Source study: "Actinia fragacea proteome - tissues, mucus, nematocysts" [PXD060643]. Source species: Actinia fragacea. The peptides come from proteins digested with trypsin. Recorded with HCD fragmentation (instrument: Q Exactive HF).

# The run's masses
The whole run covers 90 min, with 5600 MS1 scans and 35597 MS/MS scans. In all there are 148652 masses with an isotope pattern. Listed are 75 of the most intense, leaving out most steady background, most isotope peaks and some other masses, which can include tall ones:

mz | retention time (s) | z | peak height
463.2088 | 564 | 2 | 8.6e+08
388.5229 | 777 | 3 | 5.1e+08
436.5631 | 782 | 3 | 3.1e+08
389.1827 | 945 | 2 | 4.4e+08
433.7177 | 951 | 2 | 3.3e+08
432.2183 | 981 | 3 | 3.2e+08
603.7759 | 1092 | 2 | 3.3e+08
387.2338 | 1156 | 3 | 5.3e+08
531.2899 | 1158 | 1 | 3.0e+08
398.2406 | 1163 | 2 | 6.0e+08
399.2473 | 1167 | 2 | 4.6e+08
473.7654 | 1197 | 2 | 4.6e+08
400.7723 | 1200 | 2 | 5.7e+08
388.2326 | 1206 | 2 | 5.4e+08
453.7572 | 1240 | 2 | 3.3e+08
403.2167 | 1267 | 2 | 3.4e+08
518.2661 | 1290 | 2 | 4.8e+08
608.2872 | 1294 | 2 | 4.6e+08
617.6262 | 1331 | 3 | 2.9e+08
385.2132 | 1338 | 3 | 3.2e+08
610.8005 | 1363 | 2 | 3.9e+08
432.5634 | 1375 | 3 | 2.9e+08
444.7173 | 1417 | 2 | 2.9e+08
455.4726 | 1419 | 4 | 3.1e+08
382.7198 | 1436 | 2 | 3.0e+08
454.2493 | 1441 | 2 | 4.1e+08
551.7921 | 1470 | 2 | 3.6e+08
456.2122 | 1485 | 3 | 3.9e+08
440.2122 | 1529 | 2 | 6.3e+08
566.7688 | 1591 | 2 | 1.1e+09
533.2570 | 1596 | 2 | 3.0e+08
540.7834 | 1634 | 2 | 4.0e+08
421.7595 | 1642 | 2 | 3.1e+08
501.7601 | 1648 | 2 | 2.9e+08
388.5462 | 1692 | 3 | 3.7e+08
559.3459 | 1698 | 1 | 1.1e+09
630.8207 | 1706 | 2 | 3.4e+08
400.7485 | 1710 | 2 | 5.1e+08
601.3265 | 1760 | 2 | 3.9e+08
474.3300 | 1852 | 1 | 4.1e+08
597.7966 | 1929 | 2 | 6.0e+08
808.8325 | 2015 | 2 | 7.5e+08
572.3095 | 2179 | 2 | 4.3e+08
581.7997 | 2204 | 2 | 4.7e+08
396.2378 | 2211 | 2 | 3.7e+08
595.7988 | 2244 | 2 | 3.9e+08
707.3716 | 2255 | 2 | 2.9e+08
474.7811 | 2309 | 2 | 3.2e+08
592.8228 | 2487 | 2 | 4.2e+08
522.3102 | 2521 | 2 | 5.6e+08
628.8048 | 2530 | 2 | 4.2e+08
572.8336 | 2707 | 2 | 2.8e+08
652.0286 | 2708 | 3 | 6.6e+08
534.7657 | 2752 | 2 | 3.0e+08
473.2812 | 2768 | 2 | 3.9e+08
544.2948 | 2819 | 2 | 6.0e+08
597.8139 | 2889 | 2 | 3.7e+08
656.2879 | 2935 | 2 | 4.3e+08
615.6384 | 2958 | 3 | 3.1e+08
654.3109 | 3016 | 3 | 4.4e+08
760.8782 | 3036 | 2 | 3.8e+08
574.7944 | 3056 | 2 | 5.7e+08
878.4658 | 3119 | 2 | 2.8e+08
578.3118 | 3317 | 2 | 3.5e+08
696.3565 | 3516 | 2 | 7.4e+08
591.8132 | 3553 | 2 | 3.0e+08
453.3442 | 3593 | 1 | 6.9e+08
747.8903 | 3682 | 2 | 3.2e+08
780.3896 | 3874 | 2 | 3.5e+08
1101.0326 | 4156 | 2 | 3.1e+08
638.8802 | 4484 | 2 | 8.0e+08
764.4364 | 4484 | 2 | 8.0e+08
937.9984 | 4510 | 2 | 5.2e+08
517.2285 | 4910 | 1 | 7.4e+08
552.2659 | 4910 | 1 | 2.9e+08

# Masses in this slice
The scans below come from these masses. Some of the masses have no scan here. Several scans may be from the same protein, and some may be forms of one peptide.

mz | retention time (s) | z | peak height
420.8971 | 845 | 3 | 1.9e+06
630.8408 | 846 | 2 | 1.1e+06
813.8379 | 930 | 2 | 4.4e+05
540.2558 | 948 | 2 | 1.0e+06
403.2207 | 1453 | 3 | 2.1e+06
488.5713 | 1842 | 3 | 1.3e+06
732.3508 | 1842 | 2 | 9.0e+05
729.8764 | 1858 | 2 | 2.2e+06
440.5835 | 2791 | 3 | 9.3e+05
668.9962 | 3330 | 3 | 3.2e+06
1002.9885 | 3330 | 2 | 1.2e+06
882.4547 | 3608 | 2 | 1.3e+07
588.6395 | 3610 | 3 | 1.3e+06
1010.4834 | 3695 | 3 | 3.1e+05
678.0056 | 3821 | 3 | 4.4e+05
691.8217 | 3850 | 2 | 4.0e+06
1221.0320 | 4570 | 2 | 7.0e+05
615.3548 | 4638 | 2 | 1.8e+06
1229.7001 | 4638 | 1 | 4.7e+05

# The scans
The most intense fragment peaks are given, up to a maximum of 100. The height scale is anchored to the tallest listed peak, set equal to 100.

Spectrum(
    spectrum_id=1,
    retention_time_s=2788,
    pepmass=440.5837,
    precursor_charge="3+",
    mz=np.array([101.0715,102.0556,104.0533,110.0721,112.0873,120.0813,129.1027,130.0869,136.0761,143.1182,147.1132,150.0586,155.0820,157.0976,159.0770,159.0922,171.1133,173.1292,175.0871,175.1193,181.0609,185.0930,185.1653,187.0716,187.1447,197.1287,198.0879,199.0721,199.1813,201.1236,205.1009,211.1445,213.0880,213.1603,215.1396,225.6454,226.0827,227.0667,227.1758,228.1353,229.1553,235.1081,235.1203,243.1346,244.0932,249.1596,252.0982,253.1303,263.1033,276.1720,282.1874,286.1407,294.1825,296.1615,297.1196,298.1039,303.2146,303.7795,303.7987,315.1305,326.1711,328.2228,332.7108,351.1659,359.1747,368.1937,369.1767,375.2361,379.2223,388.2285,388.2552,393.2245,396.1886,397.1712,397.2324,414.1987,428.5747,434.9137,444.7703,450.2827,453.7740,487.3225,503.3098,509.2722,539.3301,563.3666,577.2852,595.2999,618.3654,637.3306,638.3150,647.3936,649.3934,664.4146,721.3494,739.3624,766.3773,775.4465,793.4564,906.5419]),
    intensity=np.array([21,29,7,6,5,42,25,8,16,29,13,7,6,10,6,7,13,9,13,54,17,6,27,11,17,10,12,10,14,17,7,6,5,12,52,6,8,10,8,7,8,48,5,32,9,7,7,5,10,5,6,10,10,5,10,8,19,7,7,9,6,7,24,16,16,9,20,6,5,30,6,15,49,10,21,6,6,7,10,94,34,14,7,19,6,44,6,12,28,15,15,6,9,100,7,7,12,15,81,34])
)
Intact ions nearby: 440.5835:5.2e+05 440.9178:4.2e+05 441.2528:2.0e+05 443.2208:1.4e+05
Marked peaks: 175.1193 = y1 +R, 303.2146 = y2 +K, 450.2827 = y3 +F, 225.6454 = y3(2+), 563.3666 = y4 +I, 282.1874 = y4(2+), 664.4146 = y5 +T, 332.7108 = y5(2+), 793.4564 = y6 +E, 397.2324 = y6(2+), 906.5419 = y7 +I, 453.7740 = y7(2+), 503.3098 = y8(2+) +V, 244.0932 = b2 +QD, 315.1305 = b3 +A, 414.1987 = b4 +V, 647.3936 = y5-NH3, 775.4465 = y6-H2O, 388.2285 = y6-H2O(2+), 444.7703 = y7-H2O(2+), 226.0827 = b2-H2O, 227.0667 = b2-NH3, 297.1196 = b3-H2O, 298.1039 = b3-NH3, 396.1886 = b4-H2O, 397.1712 = b4-NH3, 509.2722 = b5-H2O, 638.3150 = b6-H2O, 739.3624 = b7-H2O, 101.0715 = a1, 143.1182 = internal-AV-CO, 159.0770 = internal-DA-CO, 171.1133 = internal-AV, 185.1653 = internal-VI-CO, 187.0716 = internal-DA, 187.1447 = internal-TI-CO, 197.1287 = internal-TI-H2O, 213.1603 = internal-VI, 215.1396 = internal-TI, 243.1346 = internal-IE, 276.1720 = internal-FK, 286.1407 = internal-DAV, 102.0556 = imm. E, 112.0873 = imm. R-NH3, 120.0813 = imm. F
Possible sequences:
  QDAVIETIFKR (very high, 99%)
Source protein: Uncharacterized protein LOC116296472 (LOC116296472, A0A6P8I5T8, Actinia tenebrosa)

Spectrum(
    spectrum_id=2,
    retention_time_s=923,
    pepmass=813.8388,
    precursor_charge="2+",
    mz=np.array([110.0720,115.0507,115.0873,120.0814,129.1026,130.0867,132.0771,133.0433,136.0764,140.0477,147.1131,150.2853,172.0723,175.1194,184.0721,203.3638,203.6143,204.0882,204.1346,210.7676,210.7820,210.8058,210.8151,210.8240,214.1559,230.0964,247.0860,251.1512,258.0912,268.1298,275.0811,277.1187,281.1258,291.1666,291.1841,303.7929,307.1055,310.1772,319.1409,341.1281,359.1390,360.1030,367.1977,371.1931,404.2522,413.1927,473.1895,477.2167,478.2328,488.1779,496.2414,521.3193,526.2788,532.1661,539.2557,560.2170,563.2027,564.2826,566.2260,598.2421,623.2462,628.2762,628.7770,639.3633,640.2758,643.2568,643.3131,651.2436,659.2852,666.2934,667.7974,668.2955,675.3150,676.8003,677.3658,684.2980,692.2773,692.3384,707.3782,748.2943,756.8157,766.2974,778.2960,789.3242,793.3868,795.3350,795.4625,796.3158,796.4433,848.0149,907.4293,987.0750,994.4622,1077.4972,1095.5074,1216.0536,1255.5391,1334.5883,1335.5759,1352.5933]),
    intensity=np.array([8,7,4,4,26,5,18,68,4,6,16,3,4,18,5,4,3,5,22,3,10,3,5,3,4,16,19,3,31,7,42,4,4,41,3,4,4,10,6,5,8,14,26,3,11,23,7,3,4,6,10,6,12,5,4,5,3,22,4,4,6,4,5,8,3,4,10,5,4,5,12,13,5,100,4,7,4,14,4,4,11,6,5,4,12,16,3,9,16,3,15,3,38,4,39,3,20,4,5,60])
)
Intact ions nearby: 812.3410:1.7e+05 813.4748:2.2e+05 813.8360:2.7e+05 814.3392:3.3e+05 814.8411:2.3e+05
Marked peaks: 147.1131 = y1 +K, 204.1346 = y2 +G, 291.1666 = y3 +S, 404.2522 = y4 +L, 564.2826 = y5 +C[+57.0215], 692.3384 = y6 +Q, 793.3868 = y7 +T, 907.4293 = y8 +N, 994.4622 = y9 +S, 1095.5074 = y10 +T, 1255.5391 = y11 +C[+57.0215], 628.2762 = y11(2+), 1352.5933 = y12 +P, 676.8003 = y12(2+), 756.8157 = y13(2+) +C[+57.0215], 115.0507 = b2 +GG, 275.0811 = b3 +C[+57.0215], 532.1661 = b5 +PC[+57.0215], 129.1026 = y1-H2O, 130.0867 = y1-NH3, 675.3150 = y6-NH3, 1077.4972 = y10-H2O, 539.2557 = y10-H2O(2+), 1334.5883 = y12-H2O, 1335.5759 = y12-NH3, 667.7974 = y12-H2O(2+), 748.2943 = y13-NH3(2+), 247.0860 = a3, 230.0964 = internal-C[+57.0215]P-CO, 258.0912 = internal-C[+57.0215]P, 341.1281 = internal-PC[+57.0215]T-H2O, 359.1390 = internal-PC[+57.0215]T, 560.2170 = internal-PC[+57.0215]TSN, 133.0433 = imm. C(cam), 628.7770 = y11(2+) 13C, 668.2955 = y12-H2O(2+) 13C
Possible sequences:
  GGC[+57.0215]PC[+57.0215]TSNTQC[+57.0215]LSGK (very high, 99%)
Source protein: Uncharacterized protein LOC116286765 (LOC116286765, A0A6P8H0H0, Actinia tenebrosa)

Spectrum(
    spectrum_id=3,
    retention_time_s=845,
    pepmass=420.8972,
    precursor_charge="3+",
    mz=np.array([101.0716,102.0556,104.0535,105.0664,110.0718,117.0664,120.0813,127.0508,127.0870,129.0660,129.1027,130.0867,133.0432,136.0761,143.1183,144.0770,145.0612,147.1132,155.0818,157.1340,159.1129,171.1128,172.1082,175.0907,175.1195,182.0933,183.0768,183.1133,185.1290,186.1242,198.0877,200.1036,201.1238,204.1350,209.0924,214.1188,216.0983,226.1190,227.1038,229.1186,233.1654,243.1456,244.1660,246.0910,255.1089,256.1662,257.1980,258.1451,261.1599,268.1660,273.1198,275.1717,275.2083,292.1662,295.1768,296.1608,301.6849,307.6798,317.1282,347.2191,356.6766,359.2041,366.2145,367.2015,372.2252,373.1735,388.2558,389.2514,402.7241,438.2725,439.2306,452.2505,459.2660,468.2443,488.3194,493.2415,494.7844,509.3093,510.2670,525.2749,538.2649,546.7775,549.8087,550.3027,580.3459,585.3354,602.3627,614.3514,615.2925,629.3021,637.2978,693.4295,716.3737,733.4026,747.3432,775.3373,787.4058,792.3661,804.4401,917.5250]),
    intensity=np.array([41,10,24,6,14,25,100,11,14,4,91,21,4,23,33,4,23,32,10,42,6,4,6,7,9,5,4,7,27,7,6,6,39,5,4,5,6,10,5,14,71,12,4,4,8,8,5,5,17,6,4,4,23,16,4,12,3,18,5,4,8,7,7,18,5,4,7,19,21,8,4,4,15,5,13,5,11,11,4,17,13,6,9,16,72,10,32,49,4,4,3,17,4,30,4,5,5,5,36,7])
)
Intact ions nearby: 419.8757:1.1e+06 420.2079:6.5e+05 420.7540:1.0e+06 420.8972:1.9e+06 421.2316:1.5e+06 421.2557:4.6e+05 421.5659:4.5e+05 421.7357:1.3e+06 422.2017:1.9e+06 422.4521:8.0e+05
Marked peaks: 147.1132 = y1 +K, 602.3627 = y5, 301.6849 = y5(2+), 733.4026 = y6 +M, 367.2015 = y6(2+), 804.4401 = y7 +A, 402.7241 = y7(2+), 243.1456 = b2 +KN, 129.1027 = y1-H2O, 130.0867 = y1-NH3, 585.3354 = y5-NH3, 716.3737 = y6-NH3, 226.1190 = b2-NH3, 439.2306 = b4-H2O, 510.2670 = b5-H2O, 102.0556 = imm. E, 104.0535 = imm. M
Possible sequences:
  KNDVAMEGIRK (high, 95%)
Source protein: Metalloendopeptidase (LOC116302404, A0A6P8IL97, Actinia tenebrosa)
Probably mixed in: FLAAYKK, charge 2, m/z 420.75; its peaks: 261.1599 = b2, 275.2083 = y2, 438.2725 = y3, 509.3093 = y4, 580.3459 = y5, 693.4295 = y6

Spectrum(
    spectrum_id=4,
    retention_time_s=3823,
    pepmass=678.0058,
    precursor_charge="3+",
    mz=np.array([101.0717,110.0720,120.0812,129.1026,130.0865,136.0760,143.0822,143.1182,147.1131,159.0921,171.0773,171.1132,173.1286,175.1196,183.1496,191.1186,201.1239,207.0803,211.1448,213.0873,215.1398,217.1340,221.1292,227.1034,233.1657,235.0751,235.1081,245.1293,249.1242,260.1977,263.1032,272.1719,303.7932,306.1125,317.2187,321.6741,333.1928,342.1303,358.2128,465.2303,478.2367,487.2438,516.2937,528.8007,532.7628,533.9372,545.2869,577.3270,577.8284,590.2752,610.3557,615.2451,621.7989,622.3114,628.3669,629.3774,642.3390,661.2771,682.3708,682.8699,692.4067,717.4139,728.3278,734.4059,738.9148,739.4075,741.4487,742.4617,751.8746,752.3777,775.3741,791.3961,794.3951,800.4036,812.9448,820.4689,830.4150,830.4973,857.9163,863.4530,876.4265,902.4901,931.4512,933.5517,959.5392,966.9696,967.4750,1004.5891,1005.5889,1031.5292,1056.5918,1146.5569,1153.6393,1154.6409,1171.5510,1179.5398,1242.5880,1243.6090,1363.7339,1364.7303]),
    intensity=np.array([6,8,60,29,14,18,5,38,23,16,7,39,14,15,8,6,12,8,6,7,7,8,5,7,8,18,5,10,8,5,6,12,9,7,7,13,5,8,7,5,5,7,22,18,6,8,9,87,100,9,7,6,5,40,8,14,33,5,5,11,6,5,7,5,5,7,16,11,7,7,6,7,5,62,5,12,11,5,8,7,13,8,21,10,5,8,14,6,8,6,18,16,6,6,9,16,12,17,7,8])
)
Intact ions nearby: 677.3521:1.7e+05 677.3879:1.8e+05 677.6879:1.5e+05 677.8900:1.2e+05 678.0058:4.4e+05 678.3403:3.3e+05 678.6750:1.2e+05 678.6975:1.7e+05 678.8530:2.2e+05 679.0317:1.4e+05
Marked peaks: nothing assigned
Possible sequences: unknown
Several fragments fit a peptide of similar m/z: SLPPEIGELTGLK, charge 2, m/z 677.39; its peaks: 147.1131 = y1, 201.1239 = b2, 260.1977 = y2, 317.2187 = y3, 717.4139 = y7, 830.4973 = y8, 959.5392 = y9, 1056.5918 = y10, 1153.6393 = y11

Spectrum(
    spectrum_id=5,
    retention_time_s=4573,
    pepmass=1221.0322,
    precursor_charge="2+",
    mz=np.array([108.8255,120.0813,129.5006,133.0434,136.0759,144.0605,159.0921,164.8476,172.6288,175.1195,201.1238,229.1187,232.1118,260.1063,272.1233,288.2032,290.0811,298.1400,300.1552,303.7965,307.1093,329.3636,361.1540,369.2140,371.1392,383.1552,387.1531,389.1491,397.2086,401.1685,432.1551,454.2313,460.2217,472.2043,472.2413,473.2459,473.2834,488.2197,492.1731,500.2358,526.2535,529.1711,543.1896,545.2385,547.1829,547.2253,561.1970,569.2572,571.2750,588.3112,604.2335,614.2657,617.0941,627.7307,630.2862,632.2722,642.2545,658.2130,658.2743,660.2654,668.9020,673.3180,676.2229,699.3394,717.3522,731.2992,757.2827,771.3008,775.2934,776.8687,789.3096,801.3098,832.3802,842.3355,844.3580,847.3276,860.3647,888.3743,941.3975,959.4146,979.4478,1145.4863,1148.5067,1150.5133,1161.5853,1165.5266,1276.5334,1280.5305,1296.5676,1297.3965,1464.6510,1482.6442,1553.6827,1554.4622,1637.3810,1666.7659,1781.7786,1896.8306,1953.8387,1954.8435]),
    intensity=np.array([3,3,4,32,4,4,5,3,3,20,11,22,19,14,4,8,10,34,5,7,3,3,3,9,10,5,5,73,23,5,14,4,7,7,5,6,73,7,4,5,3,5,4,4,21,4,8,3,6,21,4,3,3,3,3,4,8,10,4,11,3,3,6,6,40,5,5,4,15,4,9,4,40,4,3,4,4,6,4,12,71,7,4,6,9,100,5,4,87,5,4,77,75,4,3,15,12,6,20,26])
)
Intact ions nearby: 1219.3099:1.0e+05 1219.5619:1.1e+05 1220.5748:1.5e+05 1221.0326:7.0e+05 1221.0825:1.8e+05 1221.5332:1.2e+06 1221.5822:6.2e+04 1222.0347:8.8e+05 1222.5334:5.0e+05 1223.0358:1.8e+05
Marked peaks: 175.1195 = y1 +R, 288.2032 = y2 +L, 473.2834 = y4 +GQ, 588.3112 = y5 +D, 717.3522 = y6 +E, 832.3802 = y7 +D, 979.4478 = y8 +F, 1165.5266 = y9 +W, 1296.5676 = y10 +M, 1482.6442 = y11 +W, 1553.6827 = y12 +A, 1666.7659 = y13 +I, 1896.8306 = y15 +DD, 1953.8387 = y16 +G, 229.1187 = b2 +VE, 389.1491 = b3 +C[+57.0215], 488.2197 = b4 +V, 545.2385 = b5 +G, 660.2654 = b6 +D, 775.2934 = b7 +D, 888.3743 = b8 +I, 959.4146 = b9 +A, 1145.4863 = b10 +W, 1276.5334 = b11 +M, 699.3394 = y6-H2O, 1148.5067 = y9-NH3, 371.1392 = b3-H2O, 642.2545 = b6-H2O, 757.2827 = b7-H2O, 941.3975 = b9-H2O, 201.1238 = a2, 361.1540 = a3, 460.2217 = a4, 632.2722 = a6, 232.1118 = internal-C[+57.0215]V-CO, 260.1063 = internal-C[+57.0215]V, 272.1233 = internal-VGD, 290.0811 = internal-EC[+57.0215], 300.1552 = internal-DIA, 387.1531 = internal-VGDD, 401.1685 = internal-GDDI, 432.1551 = internal-C[+57.0215]VGD, 120.0813 = imm. F, 133.0434 = imm. C(cam), 159.0921 = imm. W, 1954.8435 = y16 13C
Possible sequences:
  VEC[+57.0215]VGDDIAWMWFDEDGQLR (very high, 99%)
Source protein: phosphoenolpyruvate carboxykinase (GTP) (LOC116303070, A0A6P8IMW7, Actinia tenebrosa)

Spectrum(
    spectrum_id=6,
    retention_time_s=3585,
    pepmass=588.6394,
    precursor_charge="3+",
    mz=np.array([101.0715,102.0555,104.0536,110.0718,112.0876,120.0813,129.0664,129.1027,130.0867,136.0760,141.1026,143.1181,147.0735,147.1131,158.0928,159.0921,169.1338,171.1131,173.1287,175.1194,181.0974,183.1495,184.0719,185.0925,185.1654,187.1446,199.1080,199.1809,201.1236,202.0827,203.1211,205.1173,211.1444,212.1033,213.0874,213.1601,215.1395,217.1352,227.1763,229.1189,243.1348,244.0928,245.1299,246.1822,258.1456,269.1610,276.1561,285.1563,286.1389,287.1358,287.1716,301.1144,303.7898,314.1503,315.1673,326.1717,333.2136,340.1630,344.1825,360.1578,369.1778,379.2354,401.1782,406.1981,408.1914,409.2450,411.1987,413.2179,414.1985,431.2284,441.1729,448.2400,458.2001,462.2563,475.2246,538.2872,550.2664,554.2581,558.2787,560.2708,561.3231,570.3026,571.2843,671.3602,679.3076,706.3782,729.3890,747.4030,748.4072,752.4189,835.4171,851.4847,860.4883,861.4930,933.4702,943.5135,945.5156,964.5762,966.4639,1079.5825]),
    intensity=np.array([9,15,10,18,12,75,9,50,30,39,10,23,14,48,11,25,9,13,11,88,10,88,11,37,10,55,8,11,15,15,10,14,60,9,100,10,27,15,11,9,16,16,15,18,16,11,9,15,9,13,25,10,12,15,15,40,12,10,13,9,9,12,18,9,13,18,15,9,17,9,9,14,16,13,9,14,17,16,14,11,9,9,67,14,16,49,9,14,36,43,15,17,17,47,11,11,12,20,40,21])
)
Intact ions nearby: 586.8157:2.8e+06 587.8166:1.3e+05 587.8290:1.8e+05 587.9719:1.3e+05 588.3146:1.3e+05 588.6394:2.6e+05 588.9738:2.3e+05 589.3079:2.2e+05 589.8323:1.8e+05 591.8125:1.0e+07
Marked peaks: 147.1131 = y1 +K, 408.1914 = y3 +TC[+57.0215], 550.2664 = y5 +AA, 679.3076 = y6 +E, 215.1395 = b2 +TI, 129.1027 = y1-H2O, 130.0867 = y1-NH3, 187.1446 = a2, 101.0715 = imm. Q, 102.0555 = imm. E, 120.0813 = imm. F
Possible sequences:
  TIPNQAIFSIEAATC[+57.0215]K (high, 90%)
Source protein: Aspartate--tRNA ligase, cytoplasmic (LOC116299569, A0A6P8IAA1, Actinia tenebrosa)

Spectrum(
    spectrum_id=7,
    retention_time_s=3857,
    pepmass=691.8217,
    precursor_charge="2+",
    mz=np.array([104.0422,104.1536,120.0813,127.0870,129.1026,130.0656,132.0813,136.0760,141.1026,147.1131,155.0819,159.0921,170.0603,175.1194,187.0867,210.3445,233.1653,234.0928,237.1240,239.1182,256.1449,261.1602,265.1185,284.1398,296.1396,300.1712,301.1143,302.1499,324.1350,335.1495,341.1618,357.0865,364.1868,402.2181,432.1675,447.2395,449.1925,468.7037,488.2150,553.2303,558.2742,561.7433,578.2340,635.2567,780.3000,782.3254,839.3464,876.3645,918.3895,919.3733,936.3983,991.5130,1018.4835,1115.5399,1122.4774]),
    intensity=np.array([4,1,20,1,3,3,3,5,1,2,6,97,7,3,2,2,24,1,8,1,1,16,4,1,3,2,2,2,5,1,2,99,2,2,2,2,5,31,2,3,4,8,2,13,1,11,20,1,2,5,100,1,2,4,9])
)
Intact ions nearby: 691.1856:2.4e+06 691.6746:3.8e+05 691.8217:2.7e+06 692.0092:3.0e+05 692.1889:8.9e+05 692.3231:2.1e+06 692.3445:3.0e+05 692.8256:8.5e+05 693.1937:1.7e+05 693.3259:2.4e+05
Marked peaks: 175.1194 = y1 +R, 335.1495 = y2 +C[+57.0215], 449.1925 = y3 +N, 578.2340 = y4 +E, 635.2567 = y5 +G, 782.3254 = y6 +F, 839.3464 = y7 +G, 936.3983 = y8 +P, 468.7037 = y8(2+), 1122.4774 = y9 +W, 561.7433 = y9(2+), 261.1602 = b2 +FL, 447.2395 = b3 +W, 432.1675 = y3-NH3, 918.3895 = y8-H2O, 919.3733 = y8-NH3, 553.2303 = y9-NH3(2+), 233.1653 = a2, 127.0870 = internal-PG-CO, 155.0819 = internal-PG, 256.1449 = internal-WP-CO, 284.1398 = internal-WP, 300.1712 = internal-LW, 301.1143 = internal-GEN, 302.1499 = internal-PGF, 341.1618 = internal-WPG, 488.2150 = internal-PGFGE, 120.0813 = imm. F, 159.0921 = imm. W
Possible sequences:
  FLWPGFGENC[+57.0215]R (very high, 99%)
Source protein: phosphoenolpyruvate carboxykinase (GTP) (LOC116303070, A0A6P8IMW7, Actinia tenebrosa)

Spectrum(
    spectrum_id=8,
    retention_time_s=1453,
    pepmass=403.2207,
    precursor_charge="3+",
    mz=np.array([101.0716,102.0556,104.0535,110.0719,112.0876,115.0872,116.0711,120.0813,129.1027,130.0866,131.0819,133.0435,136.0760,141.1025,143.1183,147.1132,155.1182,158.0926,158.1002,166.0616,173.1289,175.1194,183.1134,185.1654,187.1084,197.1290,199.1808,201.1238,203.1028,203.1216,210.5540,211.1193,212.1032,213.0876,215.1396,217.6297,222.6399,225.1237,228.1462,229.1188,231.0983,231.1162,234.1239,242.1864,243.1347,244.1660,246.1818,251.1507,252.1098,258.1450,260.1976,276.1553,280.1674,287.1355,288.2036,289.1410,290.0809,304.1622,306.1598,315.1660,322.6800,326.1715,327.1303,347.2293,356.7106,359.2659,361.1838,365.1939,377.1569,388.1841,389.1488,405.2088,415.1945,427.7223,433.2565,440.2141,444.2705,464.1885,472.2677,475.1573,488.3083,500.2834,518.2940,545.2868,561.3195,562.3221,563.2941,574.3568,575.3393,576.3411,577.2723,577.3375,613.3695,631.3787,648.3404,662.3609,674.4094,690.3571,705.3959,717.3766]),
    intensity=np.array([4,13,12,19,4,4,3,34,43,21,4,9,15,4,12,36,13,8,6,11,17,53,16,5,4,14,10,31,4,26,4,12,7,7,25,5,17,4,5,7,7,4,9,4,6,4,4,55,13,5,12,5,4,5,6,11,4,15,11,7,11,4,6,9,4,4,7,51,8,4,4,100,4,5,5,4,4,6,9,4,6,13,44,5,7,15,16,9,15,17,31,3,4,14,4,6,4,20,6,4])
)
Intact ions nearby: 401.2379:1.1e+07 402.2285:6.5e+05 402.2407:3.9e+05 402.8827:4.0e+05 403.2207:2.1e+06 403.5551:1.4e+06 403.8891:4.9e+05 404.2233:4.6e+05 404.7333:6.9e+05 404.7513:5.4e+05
Marked peaks: 175.1194 = y1 +R, 304.1622 = y2 +E, 405.2088 = y3 +T, 518.2940 = y4 +L, 631.3787 = y5 +L, 251.1507 = b2 +IH, 365.1939 = b3 +N, 577.2723 = b5 +PD, 289.1410 = b5(2+), 690.3571 = b6 +L, 158.0926 = y1-NH3, 287.1355 = y2-NH3, 388.1841 = y3-NH3, 500.2834 = y4-H2O, 613.3695 = y5-H2O, 662.3609 = a6, 326.1715 = internal-PDL, 327.1303 = internal-NPD, 440.2141 = internal-NPDL, 464.1885 = internal-HNPD, 102.0556 = imm. E, 110.0719 = imm. H, 112.0876 = imm. R-NH3
Possible sequences:
  IHNPDLLTER (very high, 99%)
Source protein: Aspartate--tRNA ligase, cytoplasmic (LOC116299569, A0A6P8IAA1, Actinia tenebrosa)

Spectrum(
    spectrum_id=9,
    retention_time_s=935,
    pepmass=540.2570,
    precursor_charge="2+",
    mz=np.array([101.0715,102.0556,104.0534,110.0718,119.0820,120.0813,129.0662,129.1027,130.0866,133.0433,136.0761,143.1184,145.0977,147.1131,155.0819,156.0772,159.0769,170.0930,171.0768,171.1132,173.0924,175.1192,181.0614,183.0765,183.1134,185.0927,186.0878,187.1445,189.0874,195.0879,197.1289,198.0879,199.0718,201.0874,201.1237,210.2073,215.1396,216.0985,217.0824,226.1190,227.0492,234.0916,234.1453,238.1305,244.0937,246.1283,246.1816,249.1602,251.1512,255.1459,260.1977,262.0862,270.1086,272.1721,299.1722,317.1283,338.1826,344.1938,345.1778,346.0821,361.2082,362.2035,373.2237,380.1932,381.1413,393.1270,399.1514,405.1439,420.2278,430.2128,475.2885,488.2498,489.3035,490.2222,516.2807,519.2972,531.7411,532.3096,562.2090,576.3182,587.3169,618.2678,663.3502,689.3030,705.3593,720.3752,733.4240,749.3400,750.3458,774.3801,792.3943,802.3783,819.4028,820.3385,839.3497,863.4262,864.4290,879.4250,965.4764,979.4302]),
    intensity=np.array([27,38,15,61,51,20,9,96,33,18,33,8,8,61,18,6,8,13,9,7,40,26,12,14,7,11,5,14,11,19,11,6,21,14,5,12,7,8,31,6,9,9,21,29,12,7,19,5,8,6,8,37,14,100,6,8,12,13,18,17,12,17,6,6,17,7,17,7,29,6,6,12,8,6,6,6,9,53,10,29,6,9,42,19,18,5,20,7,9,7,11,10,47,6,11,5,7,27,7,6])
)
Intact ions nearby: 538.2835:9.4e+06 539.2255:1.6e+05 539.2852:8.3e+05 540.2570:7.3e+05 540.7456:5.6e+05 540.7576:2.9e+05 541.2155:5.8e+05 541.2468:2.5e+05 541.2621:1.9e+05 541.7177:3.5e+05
Marked peaks: 147.1131 = y1 +K, 234.1453 = y2 +S, 362.2035 = y3 +Q, 475.2885 = y4 +I, 532.3096 = y5 +G, 663.3502 = y6 +M, 792.3943 = y7 +E, 879.4250 = y8 +S, 201.0874 = b2 +EA, 129.1027 = y1-H2O, 130.0866 = y1-NH3, 344.1938 = y3-H2O, 345.1778 = y3-NH3, 774.3801 = y7-H2O, 183.0765 = b2-H2O, 270.1086 = b3-H2O, 399.1514 = b4-H2O, 102.0556 = a1, 173.0924 = a2, 531.7411 = precursor-NH3(2+), 299.1722 = internal-GIQ, 405.1439 = internal-SEMG, 430.2128 = internal-MGIQ, 101.0715 = imm. Q, 104.0534 = imm. M
Possible sequences:
  EASEMGIQSK (very high, 99%)
Source protein: Microtubule-associated protein Jupiter (LOC116295621, A0A6P8HVG6, Actinia tenebrosa)

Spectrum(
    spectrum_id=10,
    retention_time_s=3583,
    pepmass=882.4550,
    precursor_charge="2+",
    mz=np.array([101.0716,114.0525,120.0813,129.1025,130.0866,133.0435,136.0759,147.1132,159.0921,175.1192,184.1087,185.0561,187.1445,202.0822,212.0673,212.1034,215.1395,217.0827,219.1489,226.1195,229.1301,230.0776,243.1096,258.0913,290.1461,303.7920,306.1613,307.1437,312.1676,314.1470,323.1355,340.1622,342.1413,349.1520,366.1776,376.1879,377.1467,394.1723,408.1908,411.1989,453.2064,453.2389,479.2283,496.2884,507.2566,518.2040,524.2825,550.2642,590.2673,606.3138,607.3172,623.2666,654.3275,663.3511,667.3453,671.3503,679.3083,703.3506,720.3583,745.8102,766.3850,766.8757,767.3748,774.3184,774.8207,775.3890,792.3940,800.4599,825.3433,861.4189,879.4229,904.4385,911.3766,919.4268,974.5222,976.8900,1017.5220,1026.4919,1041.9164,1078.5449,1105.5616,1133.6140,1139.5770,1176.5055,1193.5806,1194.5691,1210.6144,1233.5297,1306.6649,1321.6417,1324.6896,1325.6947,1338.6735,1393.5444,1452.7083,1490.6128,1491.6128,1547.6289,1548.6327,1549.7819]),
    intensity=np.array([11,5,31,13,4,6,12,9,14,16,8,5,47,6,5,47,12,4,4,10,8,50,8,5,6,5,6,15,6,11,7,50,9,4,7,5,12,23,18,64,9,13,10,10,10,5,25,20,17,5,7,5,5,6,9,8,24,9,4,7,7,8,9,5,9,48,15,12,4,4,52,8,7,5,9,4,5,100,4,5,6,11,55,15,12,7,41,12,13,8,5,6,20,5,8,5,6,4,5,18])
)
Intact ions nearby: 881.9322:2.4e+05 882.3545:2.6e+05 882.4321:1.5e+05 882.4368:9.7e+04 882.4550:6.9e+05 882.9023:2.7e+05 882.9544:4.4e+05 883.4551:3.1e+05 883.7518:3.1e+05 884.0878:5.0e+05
The same neutral mass as scan 6, at another charge and at about the same time. Recurring here: scan 6's b2, y1, y3, y5 and y6.
Marked peaks: 147.1132 = y1 +K, 307.1437 = y2 +C[+57.0215], 408.1908 = y3 +T, 479.2283 = y4 +A, 550.2642 = y5 +A, 679.3083 = y6 +E, 792.3940 = y7 +I, 879.4229 = y8 +S, 1026.4919 = y9 +F, 1139.5770 = y10 +I, 1210.6144 = y11 +A, 1338.6735 = y12 +Q, 1452.7083 = y13 +N, 1549.7819 = y14 +P, 775.3890 = y14(2+), 215.1395 = b2 +TI, 129.1025 = y1-H2O, 130.0866 = y1-NH3, 861.4189 = y8-H2O, 1193.5806 = y11-NH3, 1321.6417 = y12-NH3, 766.3850 = y14-H2O(2+), 766.8757 = y14-NH3(2+), 607.3172 = b6-H2O, 187.1445 = a2, 184.1087 = internal-PN-CO, 212.1034 = internal-PN, 243.1096 = internal-NQ, 314.1470 = internal-NQA, 340.1622 = internal-PNQ, 411.1989 = internal-PNQA, 524.2825 = internal-PNQAI, 671.3503 = internal-PNQAIF, 101.0716 = imm. Q, 120.0813 = imm. F, 133.0435 = imm. C(cam), 767.3748 = y14-NH3(2+) 13C
Possible sequences:
  TIPNQAIFSIEAATC[+57.0215]K (very high, 99%)
Source protein: Aspartate--tRNA ligase, cytoplasmic (LOC116299569, A0A6P8IAA1, Actinia tenebrosa)

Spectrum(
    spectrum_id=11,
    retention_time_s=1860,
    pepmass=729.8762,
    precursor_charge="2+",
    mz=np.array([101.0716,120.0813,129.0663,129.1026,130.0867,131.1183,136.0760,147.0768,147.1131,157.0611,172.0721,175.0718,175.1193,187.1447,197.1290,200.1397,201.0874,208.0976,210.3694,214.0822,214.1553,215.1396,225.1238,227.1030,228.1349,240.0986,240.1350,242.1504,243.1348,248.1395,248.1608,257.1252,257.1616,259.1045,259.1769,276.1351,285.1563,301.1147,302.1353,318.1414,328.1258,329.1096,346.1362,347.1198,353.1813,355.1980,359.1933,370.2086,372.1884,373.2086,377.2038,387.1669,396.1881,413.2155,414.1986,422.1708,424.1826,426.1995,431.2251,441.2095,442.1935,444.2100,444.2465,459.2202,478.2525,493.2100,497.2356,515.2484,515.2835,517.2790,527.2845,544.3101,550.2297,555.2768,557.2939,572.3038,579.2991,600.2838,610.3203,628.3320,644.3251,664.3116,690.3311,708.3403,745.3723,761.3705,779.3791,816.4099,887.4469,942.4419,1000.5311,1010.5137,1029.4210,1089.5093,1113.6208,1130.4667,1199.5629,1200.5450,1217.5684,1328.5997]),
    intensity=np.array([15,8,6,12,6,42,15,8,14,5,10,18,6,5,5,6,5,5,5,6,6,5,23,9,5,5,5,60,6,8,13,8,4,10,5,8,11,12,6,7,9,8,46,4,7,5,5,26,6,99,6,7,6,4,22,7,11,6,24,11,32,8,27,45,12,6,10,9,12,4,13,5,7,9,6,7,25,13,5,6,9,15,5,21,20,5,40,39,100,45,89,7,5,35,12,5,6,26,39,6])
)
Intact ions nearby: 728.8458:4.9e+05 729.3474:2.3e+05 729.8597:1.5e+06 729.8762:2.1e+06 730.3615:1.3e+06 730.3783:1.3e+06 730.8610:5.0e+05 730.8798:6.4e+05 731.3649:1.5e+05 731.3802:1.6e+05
Marked peaks: 147.1131 = y1 +K, 373.2086 = y3 +PE, 444.2465 = y4 +A, 515.2835 = y5 +A, 644.3251 = y6 +E, 745.3723 = y7 +T, 816.4099 = y8 +A, 887.4469 = y9 +A, 1000.5311 = y10 +I, 1113.6208 = y11 +I, 175.0718 = b2 +SS, 346.1362 = b4 +GN, 459.2202 = b5 +I, 572.3038 = b6 +I, 129.1026 = y1-H2O, 130.0867 = y1-NH3, 355.1980 = y3-H2O, 157.0611 = b2-H2O, 214.0822 = b3-H2O, 328.1258 = b4-H2O, 329.1096 = b4-NH3, 441.2095 = b5-H2O, 442.1935 = b5-NH3, 555.2768 = b6-NH3, 147.0768 = a2, 318.1414 = a4, 431.2251 = a5, 544.3101 = a6, 172.0721 = internal-GN, 200.1397 = internal-NI-CO, 201.0874 = internal-EA, 227.1030 = internal-PE, 228.1349 = internal-NI, 240.1350 = internal-AAP, 259.1045 = internal-SGN, 285.1563 = internal-GNI, 302.1353 = internal-ATE, 372.1884 = internal-SGNI
Possible sequences:
  SSGNIIAATEAAPEK (very high, 99%)
Source protein: Microtubule-associated protein Jupiter (LOC116295621, A0A6P8HVG6, Actinia tenebrosa)
Probably mixed in: LQQFYAETTETK, charge 2, m/z 729.86; its peaks: 242.1504 = b2, 248.1608 = y2, 370.2086 = b3, 377.2038 = y3, 478.2525 = y4, 517.2790 = b4, 579.2991 = y5, 708.3403 = y6, 779.3791 = y7, 942.4419 = y8, 1089.5093 = y9, 1217.5684 = y10

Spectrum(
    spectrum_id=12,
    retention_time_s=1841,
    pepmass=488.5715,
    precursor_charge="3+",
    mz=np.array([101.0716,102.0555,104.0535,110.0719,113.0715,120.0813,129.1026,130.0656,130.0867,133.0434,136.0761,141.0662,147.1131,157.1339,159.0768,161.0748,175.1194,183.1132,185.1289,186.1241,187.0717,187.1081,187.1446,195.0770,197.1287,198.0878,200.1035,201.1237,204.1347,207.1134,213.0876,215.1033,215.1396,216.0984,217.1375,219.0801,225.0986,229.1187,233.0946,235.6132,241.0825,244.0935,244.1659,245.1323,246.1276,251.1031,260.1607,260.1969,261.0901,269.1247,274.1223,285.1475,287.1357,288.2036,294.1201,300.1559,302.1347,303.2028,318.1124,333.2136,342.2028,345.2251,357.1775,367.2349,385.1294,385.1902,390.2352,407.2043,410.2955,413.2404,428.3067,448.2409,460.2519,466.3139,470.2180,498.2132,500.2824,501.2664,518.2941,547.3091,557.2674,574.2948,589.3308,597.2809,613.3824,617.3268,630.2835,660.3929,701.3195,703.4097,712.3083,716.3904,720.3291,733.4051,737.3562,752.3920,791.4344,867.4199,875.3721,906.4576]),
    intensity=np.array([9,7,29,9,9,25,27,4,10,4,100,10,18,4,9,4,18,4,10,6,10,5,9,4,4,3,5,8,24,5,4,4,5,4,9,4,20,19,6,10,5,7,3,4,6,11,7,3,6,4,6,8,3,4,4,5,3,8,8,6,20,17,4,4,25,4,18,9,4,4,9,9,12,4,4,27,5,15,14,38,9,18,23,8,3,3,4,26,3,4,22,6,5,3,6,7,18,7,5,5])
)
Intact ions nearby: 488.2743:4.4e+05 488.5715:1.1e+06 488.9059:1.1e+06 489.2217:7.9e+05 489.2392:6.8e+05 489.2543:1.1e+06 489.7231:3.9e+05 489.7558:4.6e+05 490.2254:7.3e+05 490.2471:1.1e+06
Marked peaks: 147.1131 = y1 +K, 204.1347 = y2 +G, 303.2028 = y3 +V, 390.2352 = y4 +S, 518.2941 = y5 +Q, 589.3308 = y6 +A, 752.3920 = y7 +Y, 867.4199 = y8 +D, 225.0986 = b2 +SH, 385.1294 = b3 +C[+57.0215], 498.2132 = b4 +L, 597.2809 = b5 +V, 712.3083 = b6 +D, 875.3721 = b7 +Y, 129.1026 = y1-H2O, 130.0867 = y1-NH3, 186.1241 = y2-H2O, 187.1081 = y2-NH3, 500.2824 = y5-H2O, 501.2664 = y5-NH3, 470.2180 = a4, 269.1247 = internal-AQS-H2O, 287.1357 = internal-AQS, 101.0716 = imm. Q, 110.0719 = imm. H, 133.0434 = imm. C(cam), 136.0761 = imm. Y
Possible sequences:
  SHC[+57.0215]LVDYAQSVGK (very high, 99%)
Source protein: Uncharacterized protein LOC116296472 (LOC116296472, A0A6P8I5T8, Actinia tenebrosa)

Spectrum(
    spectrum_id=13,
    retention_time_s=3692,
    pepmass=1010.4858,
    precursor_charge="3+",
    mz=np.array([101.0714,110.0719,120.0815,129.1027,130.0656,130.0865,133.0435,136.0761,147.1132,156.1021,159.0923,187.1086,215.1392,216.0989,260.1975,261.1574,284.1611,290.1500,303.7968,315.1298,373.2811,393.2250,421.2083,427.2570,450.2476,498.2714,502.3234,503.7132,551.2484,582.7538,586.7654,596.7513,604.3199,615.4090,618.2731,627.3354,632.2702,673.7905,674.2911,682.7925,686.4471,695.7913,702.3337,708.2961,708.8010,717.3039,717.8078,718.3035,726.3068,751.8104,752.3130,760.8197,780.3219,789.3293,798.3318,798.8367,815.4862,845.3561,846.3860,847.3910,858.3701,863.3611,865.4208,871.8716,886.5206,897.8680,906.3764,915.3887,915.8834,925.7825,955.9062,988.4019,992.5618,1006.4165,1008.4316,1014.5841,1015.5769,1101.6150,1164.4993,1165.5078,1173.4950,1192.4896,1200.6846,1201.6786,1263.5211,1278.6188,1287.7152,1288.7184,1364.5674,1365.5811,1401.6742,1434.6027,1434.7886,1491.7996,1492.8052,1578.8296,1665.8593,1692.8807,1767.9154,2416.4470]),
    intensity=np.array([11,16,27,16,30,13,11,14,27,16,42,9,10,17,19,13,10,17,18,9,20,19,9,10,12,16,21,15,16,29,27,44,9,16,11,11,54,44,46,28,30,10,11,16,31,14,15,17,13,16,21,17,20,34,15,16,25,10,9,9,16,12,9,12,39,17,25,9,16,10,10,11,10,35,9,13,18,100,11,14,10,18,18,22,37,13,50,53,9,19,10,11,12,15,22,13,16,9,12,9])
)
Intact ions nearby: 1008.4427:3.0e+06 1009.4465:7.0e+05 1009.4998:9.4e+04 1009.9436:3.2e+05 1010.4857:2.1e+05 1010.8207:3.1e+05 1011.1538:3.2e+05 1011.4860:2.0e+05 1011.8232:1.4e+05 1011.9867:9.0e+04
Marked peaks: 147.1132 = y1 +K, 260.1975 = y2 +I, 373.2811 = y3 +L, 502.3234 = y4 +E, 615.4090 = y5 +L, 686.4471 = y6 +A, 815.4862 = y7 +E, 886.5206 = y8 +A, 1014.5841 = y9 +Q, 1101.6150 = y10 +S, 1200.6846 = y11 +V, 1287.7152 = y12 +S, 1434.7886 = y13 +F, 1491.7996 = y14 +G, 1578.8296 = y15 +S, 1665.8593 = y16 +S, 393.2250 = b4, 450.2476 = b5 +G, 702.3337 = b7 +HD, 846.3860 = b9 +GS, 1006.4165 = b10 +C[+57.0215], 503.7132 = b10(2+), 1192.4896 = b11 +W, 596.7513 = b11(2+), 1263.5211 = b12 +A, 632.2702 = b12(2+), 1364.5674 = b13 +T, 682.7925 = b13(2+), 726.3068 = b14(2+) +S, 798.3318 = b16(2+) +SG, 871.8716 = b17(2+) +F, 915.3887 = b18(2+) +S, 1008.4316 = b20(2+) +VS, 129.1027 = y1-H2O, 130.0865 = y1-NH3, 988.4019 = b10-H2O, 673.7905 = b13-H2O(2+), 717.3039 = b14-H2O(2+), 760.8197 = b15-H2O(2+), 789.3293 = b16-H2O(2+), 906.3764 = b18-H2O(2+), 955.9062 = b19-H2O(2+), 1164.4993 = a11, 187.1086 = internal-SV, 216.0989 = internal-SQ, 421.2083 = internal-FSVS, 427.2570 = internal-ALEL, 101.0714 = imm. Q, 110.0719 = imm. H, 120.0815 = imm. F, 133.0435 = imm. C(cam), 159.0923 = imm. W, 674.2911 = b13-H2O(2+) 13C, 717.8078 = b14-H2O(2+) 13C, 718.3035 = b14-H2O(2+) 13C2, 798.8367 = b16(2+) 13C, 847.3910 = b9 13C, 915.8834 = b18(2+) 13C, 1165.5078 = a11 13C, 1201.6786 = y11 13C, 1288.7184 = y12 13C, 1492.8052 = y14 13C
Possible sequences:
  AAIHGHDGSC[+57.0215]WATSSGFSVSQAEALELIK (very high, 99%)
Source protein: Profilin (LOC116300304, A0A6P8IC35, Actinia tenebrosa)

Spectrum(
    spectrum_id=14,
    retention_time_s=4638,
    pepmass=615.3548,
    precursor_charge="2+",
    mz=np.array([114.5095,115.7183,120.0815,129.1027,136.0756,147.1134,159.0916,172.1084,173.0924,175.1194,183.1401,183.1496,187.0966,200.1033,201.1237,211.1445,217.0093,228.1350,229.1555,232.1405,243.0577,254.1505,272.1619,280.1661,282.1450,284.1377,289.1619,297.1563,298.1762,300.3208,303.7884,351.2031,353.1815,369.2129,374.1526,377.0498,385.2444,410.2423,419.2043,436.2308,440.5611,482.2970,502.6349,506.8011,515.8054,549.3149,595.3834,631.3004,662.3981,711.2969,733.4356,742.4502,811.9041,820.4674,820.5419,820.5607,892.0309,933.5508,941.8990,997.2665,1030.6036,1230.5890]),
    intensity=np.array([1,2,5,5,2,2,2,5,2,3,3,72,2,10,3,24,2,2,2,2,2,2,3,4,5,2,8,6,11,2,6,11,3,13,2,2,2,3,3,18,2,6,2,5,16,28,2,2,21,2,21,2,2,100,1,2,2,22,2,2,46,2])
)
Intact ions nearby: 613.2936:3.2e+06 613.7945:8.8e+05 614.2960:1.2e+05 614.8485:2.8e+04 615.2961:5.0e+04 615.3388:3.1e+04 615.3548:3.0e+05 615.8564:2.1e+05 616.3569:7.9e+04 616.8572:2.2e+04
Marked peaks: 175.1194 = y1 +R, 232.1405 = y2 +G, 289.1619 = y3 +G, 436.2308 = y4 +F, 549.3149 = y5 +L, 662.3981 = y6 +I, 733.4356 = y7 +A, 820.4674 = y8 +S, 933.5508 = y9 +I, 1030.6036 = y10 +P, 515.8054 = y10(2+), 200.1033 = b2 +[+43.0058]-GV, 297.1563 = b3 +P, 410.2423 = b4 +I, 419.2043 = y4-NH3, 506.8011 = y10-H2O(2+), 172.1084 = a2, 183.1496 = internal-PI-CO, 201.1237 = internal-IS, 211.1445 = internal-PI, 254.1505 = internal-ISA-H2O, 272.1619 = internal-ISA, 280.1661 = internal-PIS-H2O, 298.1762 = internal-PIS, 369.2129 = internal-PISA, 385.2444 = internal-ISAI, 482.2970 = internal-PISAI, 595.3834 = internal-PISAIL, 120.0815 = imm. F
Possible sequences:
  [+43.0058]-GVPISAILFGGR (high, 85%)
  something unlisted (very low, 15%)
Source protein: phosphoenolpyruvate carboxykinase (GTP) (LOC116303070, A0A6P8IMW7, Actinia tenebrosa)

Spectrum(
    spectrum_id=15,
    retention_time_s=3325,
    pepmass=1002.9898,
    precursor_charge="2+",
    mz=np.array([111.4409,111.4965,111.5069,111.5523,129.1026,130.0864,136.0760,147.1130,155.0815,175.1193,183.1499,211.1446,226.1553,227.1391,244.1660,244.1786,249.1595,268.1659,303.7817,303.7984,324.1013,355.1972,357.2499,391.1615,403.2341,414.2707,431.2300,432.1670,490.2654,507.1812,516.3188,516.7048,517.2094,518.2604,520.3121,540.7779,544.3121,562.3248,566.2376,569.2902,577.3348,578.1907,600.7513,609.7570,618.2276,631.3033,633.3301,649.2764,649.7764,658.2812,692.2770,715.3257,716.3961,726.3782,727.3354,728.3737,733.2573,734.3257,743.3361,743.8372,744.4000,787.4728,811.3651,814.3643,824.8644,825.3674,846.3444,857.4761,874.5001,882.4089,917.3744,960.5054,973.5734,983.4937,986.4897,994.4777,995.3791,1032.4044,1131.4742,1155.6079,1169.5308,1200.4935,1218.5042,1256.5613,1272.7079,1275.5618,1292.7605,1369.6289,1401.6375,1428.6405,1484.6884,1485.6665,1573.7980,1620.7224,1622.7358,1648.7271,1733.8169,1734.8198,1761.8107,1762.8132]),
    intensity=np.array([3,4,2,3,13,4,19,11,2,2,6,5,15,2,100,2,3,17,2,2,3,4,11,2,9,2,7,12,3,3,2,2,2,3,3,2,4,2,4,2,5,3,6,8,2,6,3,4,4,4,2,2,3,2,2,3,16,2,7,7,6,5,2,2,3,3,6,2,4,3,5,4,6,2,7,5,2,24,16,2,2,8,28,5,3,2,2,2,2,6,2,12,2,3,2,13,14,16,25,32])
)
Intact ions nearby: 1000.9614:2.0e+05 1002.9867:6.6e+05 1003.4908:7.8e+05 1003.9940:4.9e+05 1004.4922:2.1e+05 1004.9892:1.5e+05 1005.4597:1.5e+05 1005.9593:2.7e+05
Marked peaks: 147.1130 = y1 +K, 244.1660 = y2 +P, 357.2499 = y3 +I, 520.3121 = y4 +Y, 577.3348 = y5 +G, 787.4728 = y7 +PI, 874.5001 = y8 +S, 973.5734 = y9 +V, 1272.7079 = y12 +LAD, 1573.7980 = y15 +GED, 432.1670 = b3 +RC[+57.0215]D, 618.2276 = b5 +GE, 733.2573 = b6 +D, 846.3444 = b7 +L, 917.3744 = b8 +A, 1032.4044 = b9 +D, 516.7048 = b9(2+), 1131.4742 = b10 +V, 566.2376 = b10(2+), 1218.5042 = b11 +S, 609.7570 = b11(2+), 658.2812 = b12(2+) +P, 1428.6405 = b13 +I, 1485.6665 = b14 +G, 743.3361 = b14(2+), 1648.7271 = b15 +Y, 824.8644 = b15(2+), 1761.8107 = b16 +I, 129.1026 = y1-H2O, 130.0864 = y1-NH3, 226.1553 = y2-H2O, 227.1391 = y2-NH3, 857.4761 = y8-NH3, 1200.4935 = b11-H2O, 600.7513 = b11-H2O(2+), 649.2764 = b12-H2O(2+), 649.7764 = b12-NH3(2+), 734.3257 = b14-H2O(2+), 1620.7224 = a15, 1733.8169 = a16, 994.4777 = precursor-NH3(2+), 183.1499 = internal-PI-CO, 211.1446 = internal-PI, 268.1659 = internal-PIG, 355.1972 = internal-SPIG, 431.2300 = internal-PIGY, 544.3121 = internal-PIGYI, 136.0760 = imm. Y, 517.2094 = b9(2+) 13C, 743.8372 = b14(2+) 13C, 825.3674 = b15(2+) 13C, 1734.8198 = a16 13C, 1762.8132 = b16 13C
Possible sequences:
  RC[+57.0215]DGEDLADVSPIGYIPK (very high, 99%)
Source protein: phosphoenolpyruvate carboxykinase (GTP) (LOC116303070, A0A6P8IMW7, Actinia tenebrosa)

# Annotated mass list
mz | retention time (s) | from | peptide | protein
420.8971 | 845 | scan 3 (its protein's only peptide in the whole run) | KNDVAMEGIRK | Metalloendopeptidase (A0A6P8IL97) (rests on one peptide)
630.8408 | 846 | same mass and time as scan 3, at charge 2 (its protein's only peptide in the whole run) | KNDVAMEGIRK | Metalloendopeptidase (A0A6P8IL97) (rests on one peptide)
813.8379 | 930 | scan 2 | GGC[+57.0215]PC[+57.0215]TSNTQC[+57.0215]LSGK | Uncharacterized protein LOC116286765 (A0A6P8H0H0)
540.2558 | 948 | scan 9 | EASEMGIQSK | Microtubule-associated protein Jupiter (A0A6P8HVG6)
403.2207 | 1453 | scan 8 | IHNPDLLTER | Aspartate--tRNA ligase, cytoplasmic (A0A6P8IAA1)
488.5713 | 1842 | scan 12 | SHC[+57.0215]LVDYAQSVGK | Uncharacterized protein LOC116296472 (A0A6P8I5T8)
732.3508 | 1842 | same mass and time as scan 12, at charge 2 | SHC[+57.0215]LVDYAQSVGK | Uncharacterized protein LOC116296472 (A0A6P8I5T8)
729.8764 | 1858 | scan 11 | SSGNIIAATEAAPEK | Microtubule-associated protein Jupiter (A0A6P8HVG6)
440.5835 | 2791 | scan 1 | QDAVIETIFKR | Uncharacterized protein LOC116296472 (A0A6P8I5T8)
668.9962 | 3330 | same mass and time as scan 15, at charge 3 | RC[+57.0215]DGEDLADVSPIGYIPK | phosphoenolpyruvate carboxykinase (GTP) (A0A6P8IMW7)
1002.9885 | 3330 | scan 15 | RC[+57.0215]DGEDLADVSPIGYIPK | phosphoenolpyruvate carboxykinase (GTP) (A0A6P8IMW7)
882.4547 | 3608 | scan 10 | TIPNQAIFSIEAATC[+57.0215]K | Aspartate--tRNA ligase, cytoplasmic (A0A6P8IAA1)
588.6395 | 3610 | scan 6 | TIPNQAIFSIEAATC[+57.0215]K | Aspartate--tRNA ligase, cytoplasmic (A0A6P8IAA1)
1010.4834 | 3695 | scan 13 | AAIHGHDGSC[+57.0215]WATSSGFSVSQAEALELIK | Profilin (A0A6P8IC35)
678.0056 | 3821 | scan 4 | unknown | -
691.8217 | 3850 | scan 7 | FLWPGFGENC[+57.0215]R | phosphoenolpyruvate carboxykinase (GTP) (A0A6P8IMW7)
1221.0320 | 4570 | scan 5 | VEC[+57.0215]VGDDIAWMWFDEDGQLR | phosphoenolpyruvate carboxykinase (GTP) (A0A6P8IMW7)
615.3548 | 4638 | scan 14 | [+43.0058]-GVPISAILFGGR | phosphoenolpyruvate carboxykinase (GTP) (A0A6P8IMW7)
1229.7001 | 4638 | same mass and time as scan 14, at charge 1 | [+43.0058]-GVPISAILFGGR | phosphoenolpyruvate carboxykinase (GTP) (A0A6P8IMW7)

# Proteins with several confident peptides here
- Scans 1 and 12: 2 peptides of Uncharacterized protein LOC116296472 (LOC116296472, A0A6P8I5T8, Actinia tenebrosa). These scans cover residues 106-129 of its 225 residues.
- Scans 5, 7, 14 and 15: 4 peptides of phosphoenolpyruvate carboxykinase (GTP) (LOC116303070, A0A6P8IMW7, Actinia tenebrosa). These scans cover residues 328-347, 447-458, 546-556 and 564-581 of its 644 residues.
- Scans 6, 8 and 10: 2 peptides of Aspartate--tRNA ligase, cytoplasmic (LOC116299569, A0A6P8IAA1, Actinia tenebrosa). These scans cover residues 263-278 and 506-515 of its 575 residues.
- Scans 9 and 11: 2 peptides of Microtubule-associated protein Jupiter (LOC116295621, A0A6P8HVG6, Actinia tenebrosa). These scans cover residues 57-66 and 100-114 of its 134 residues.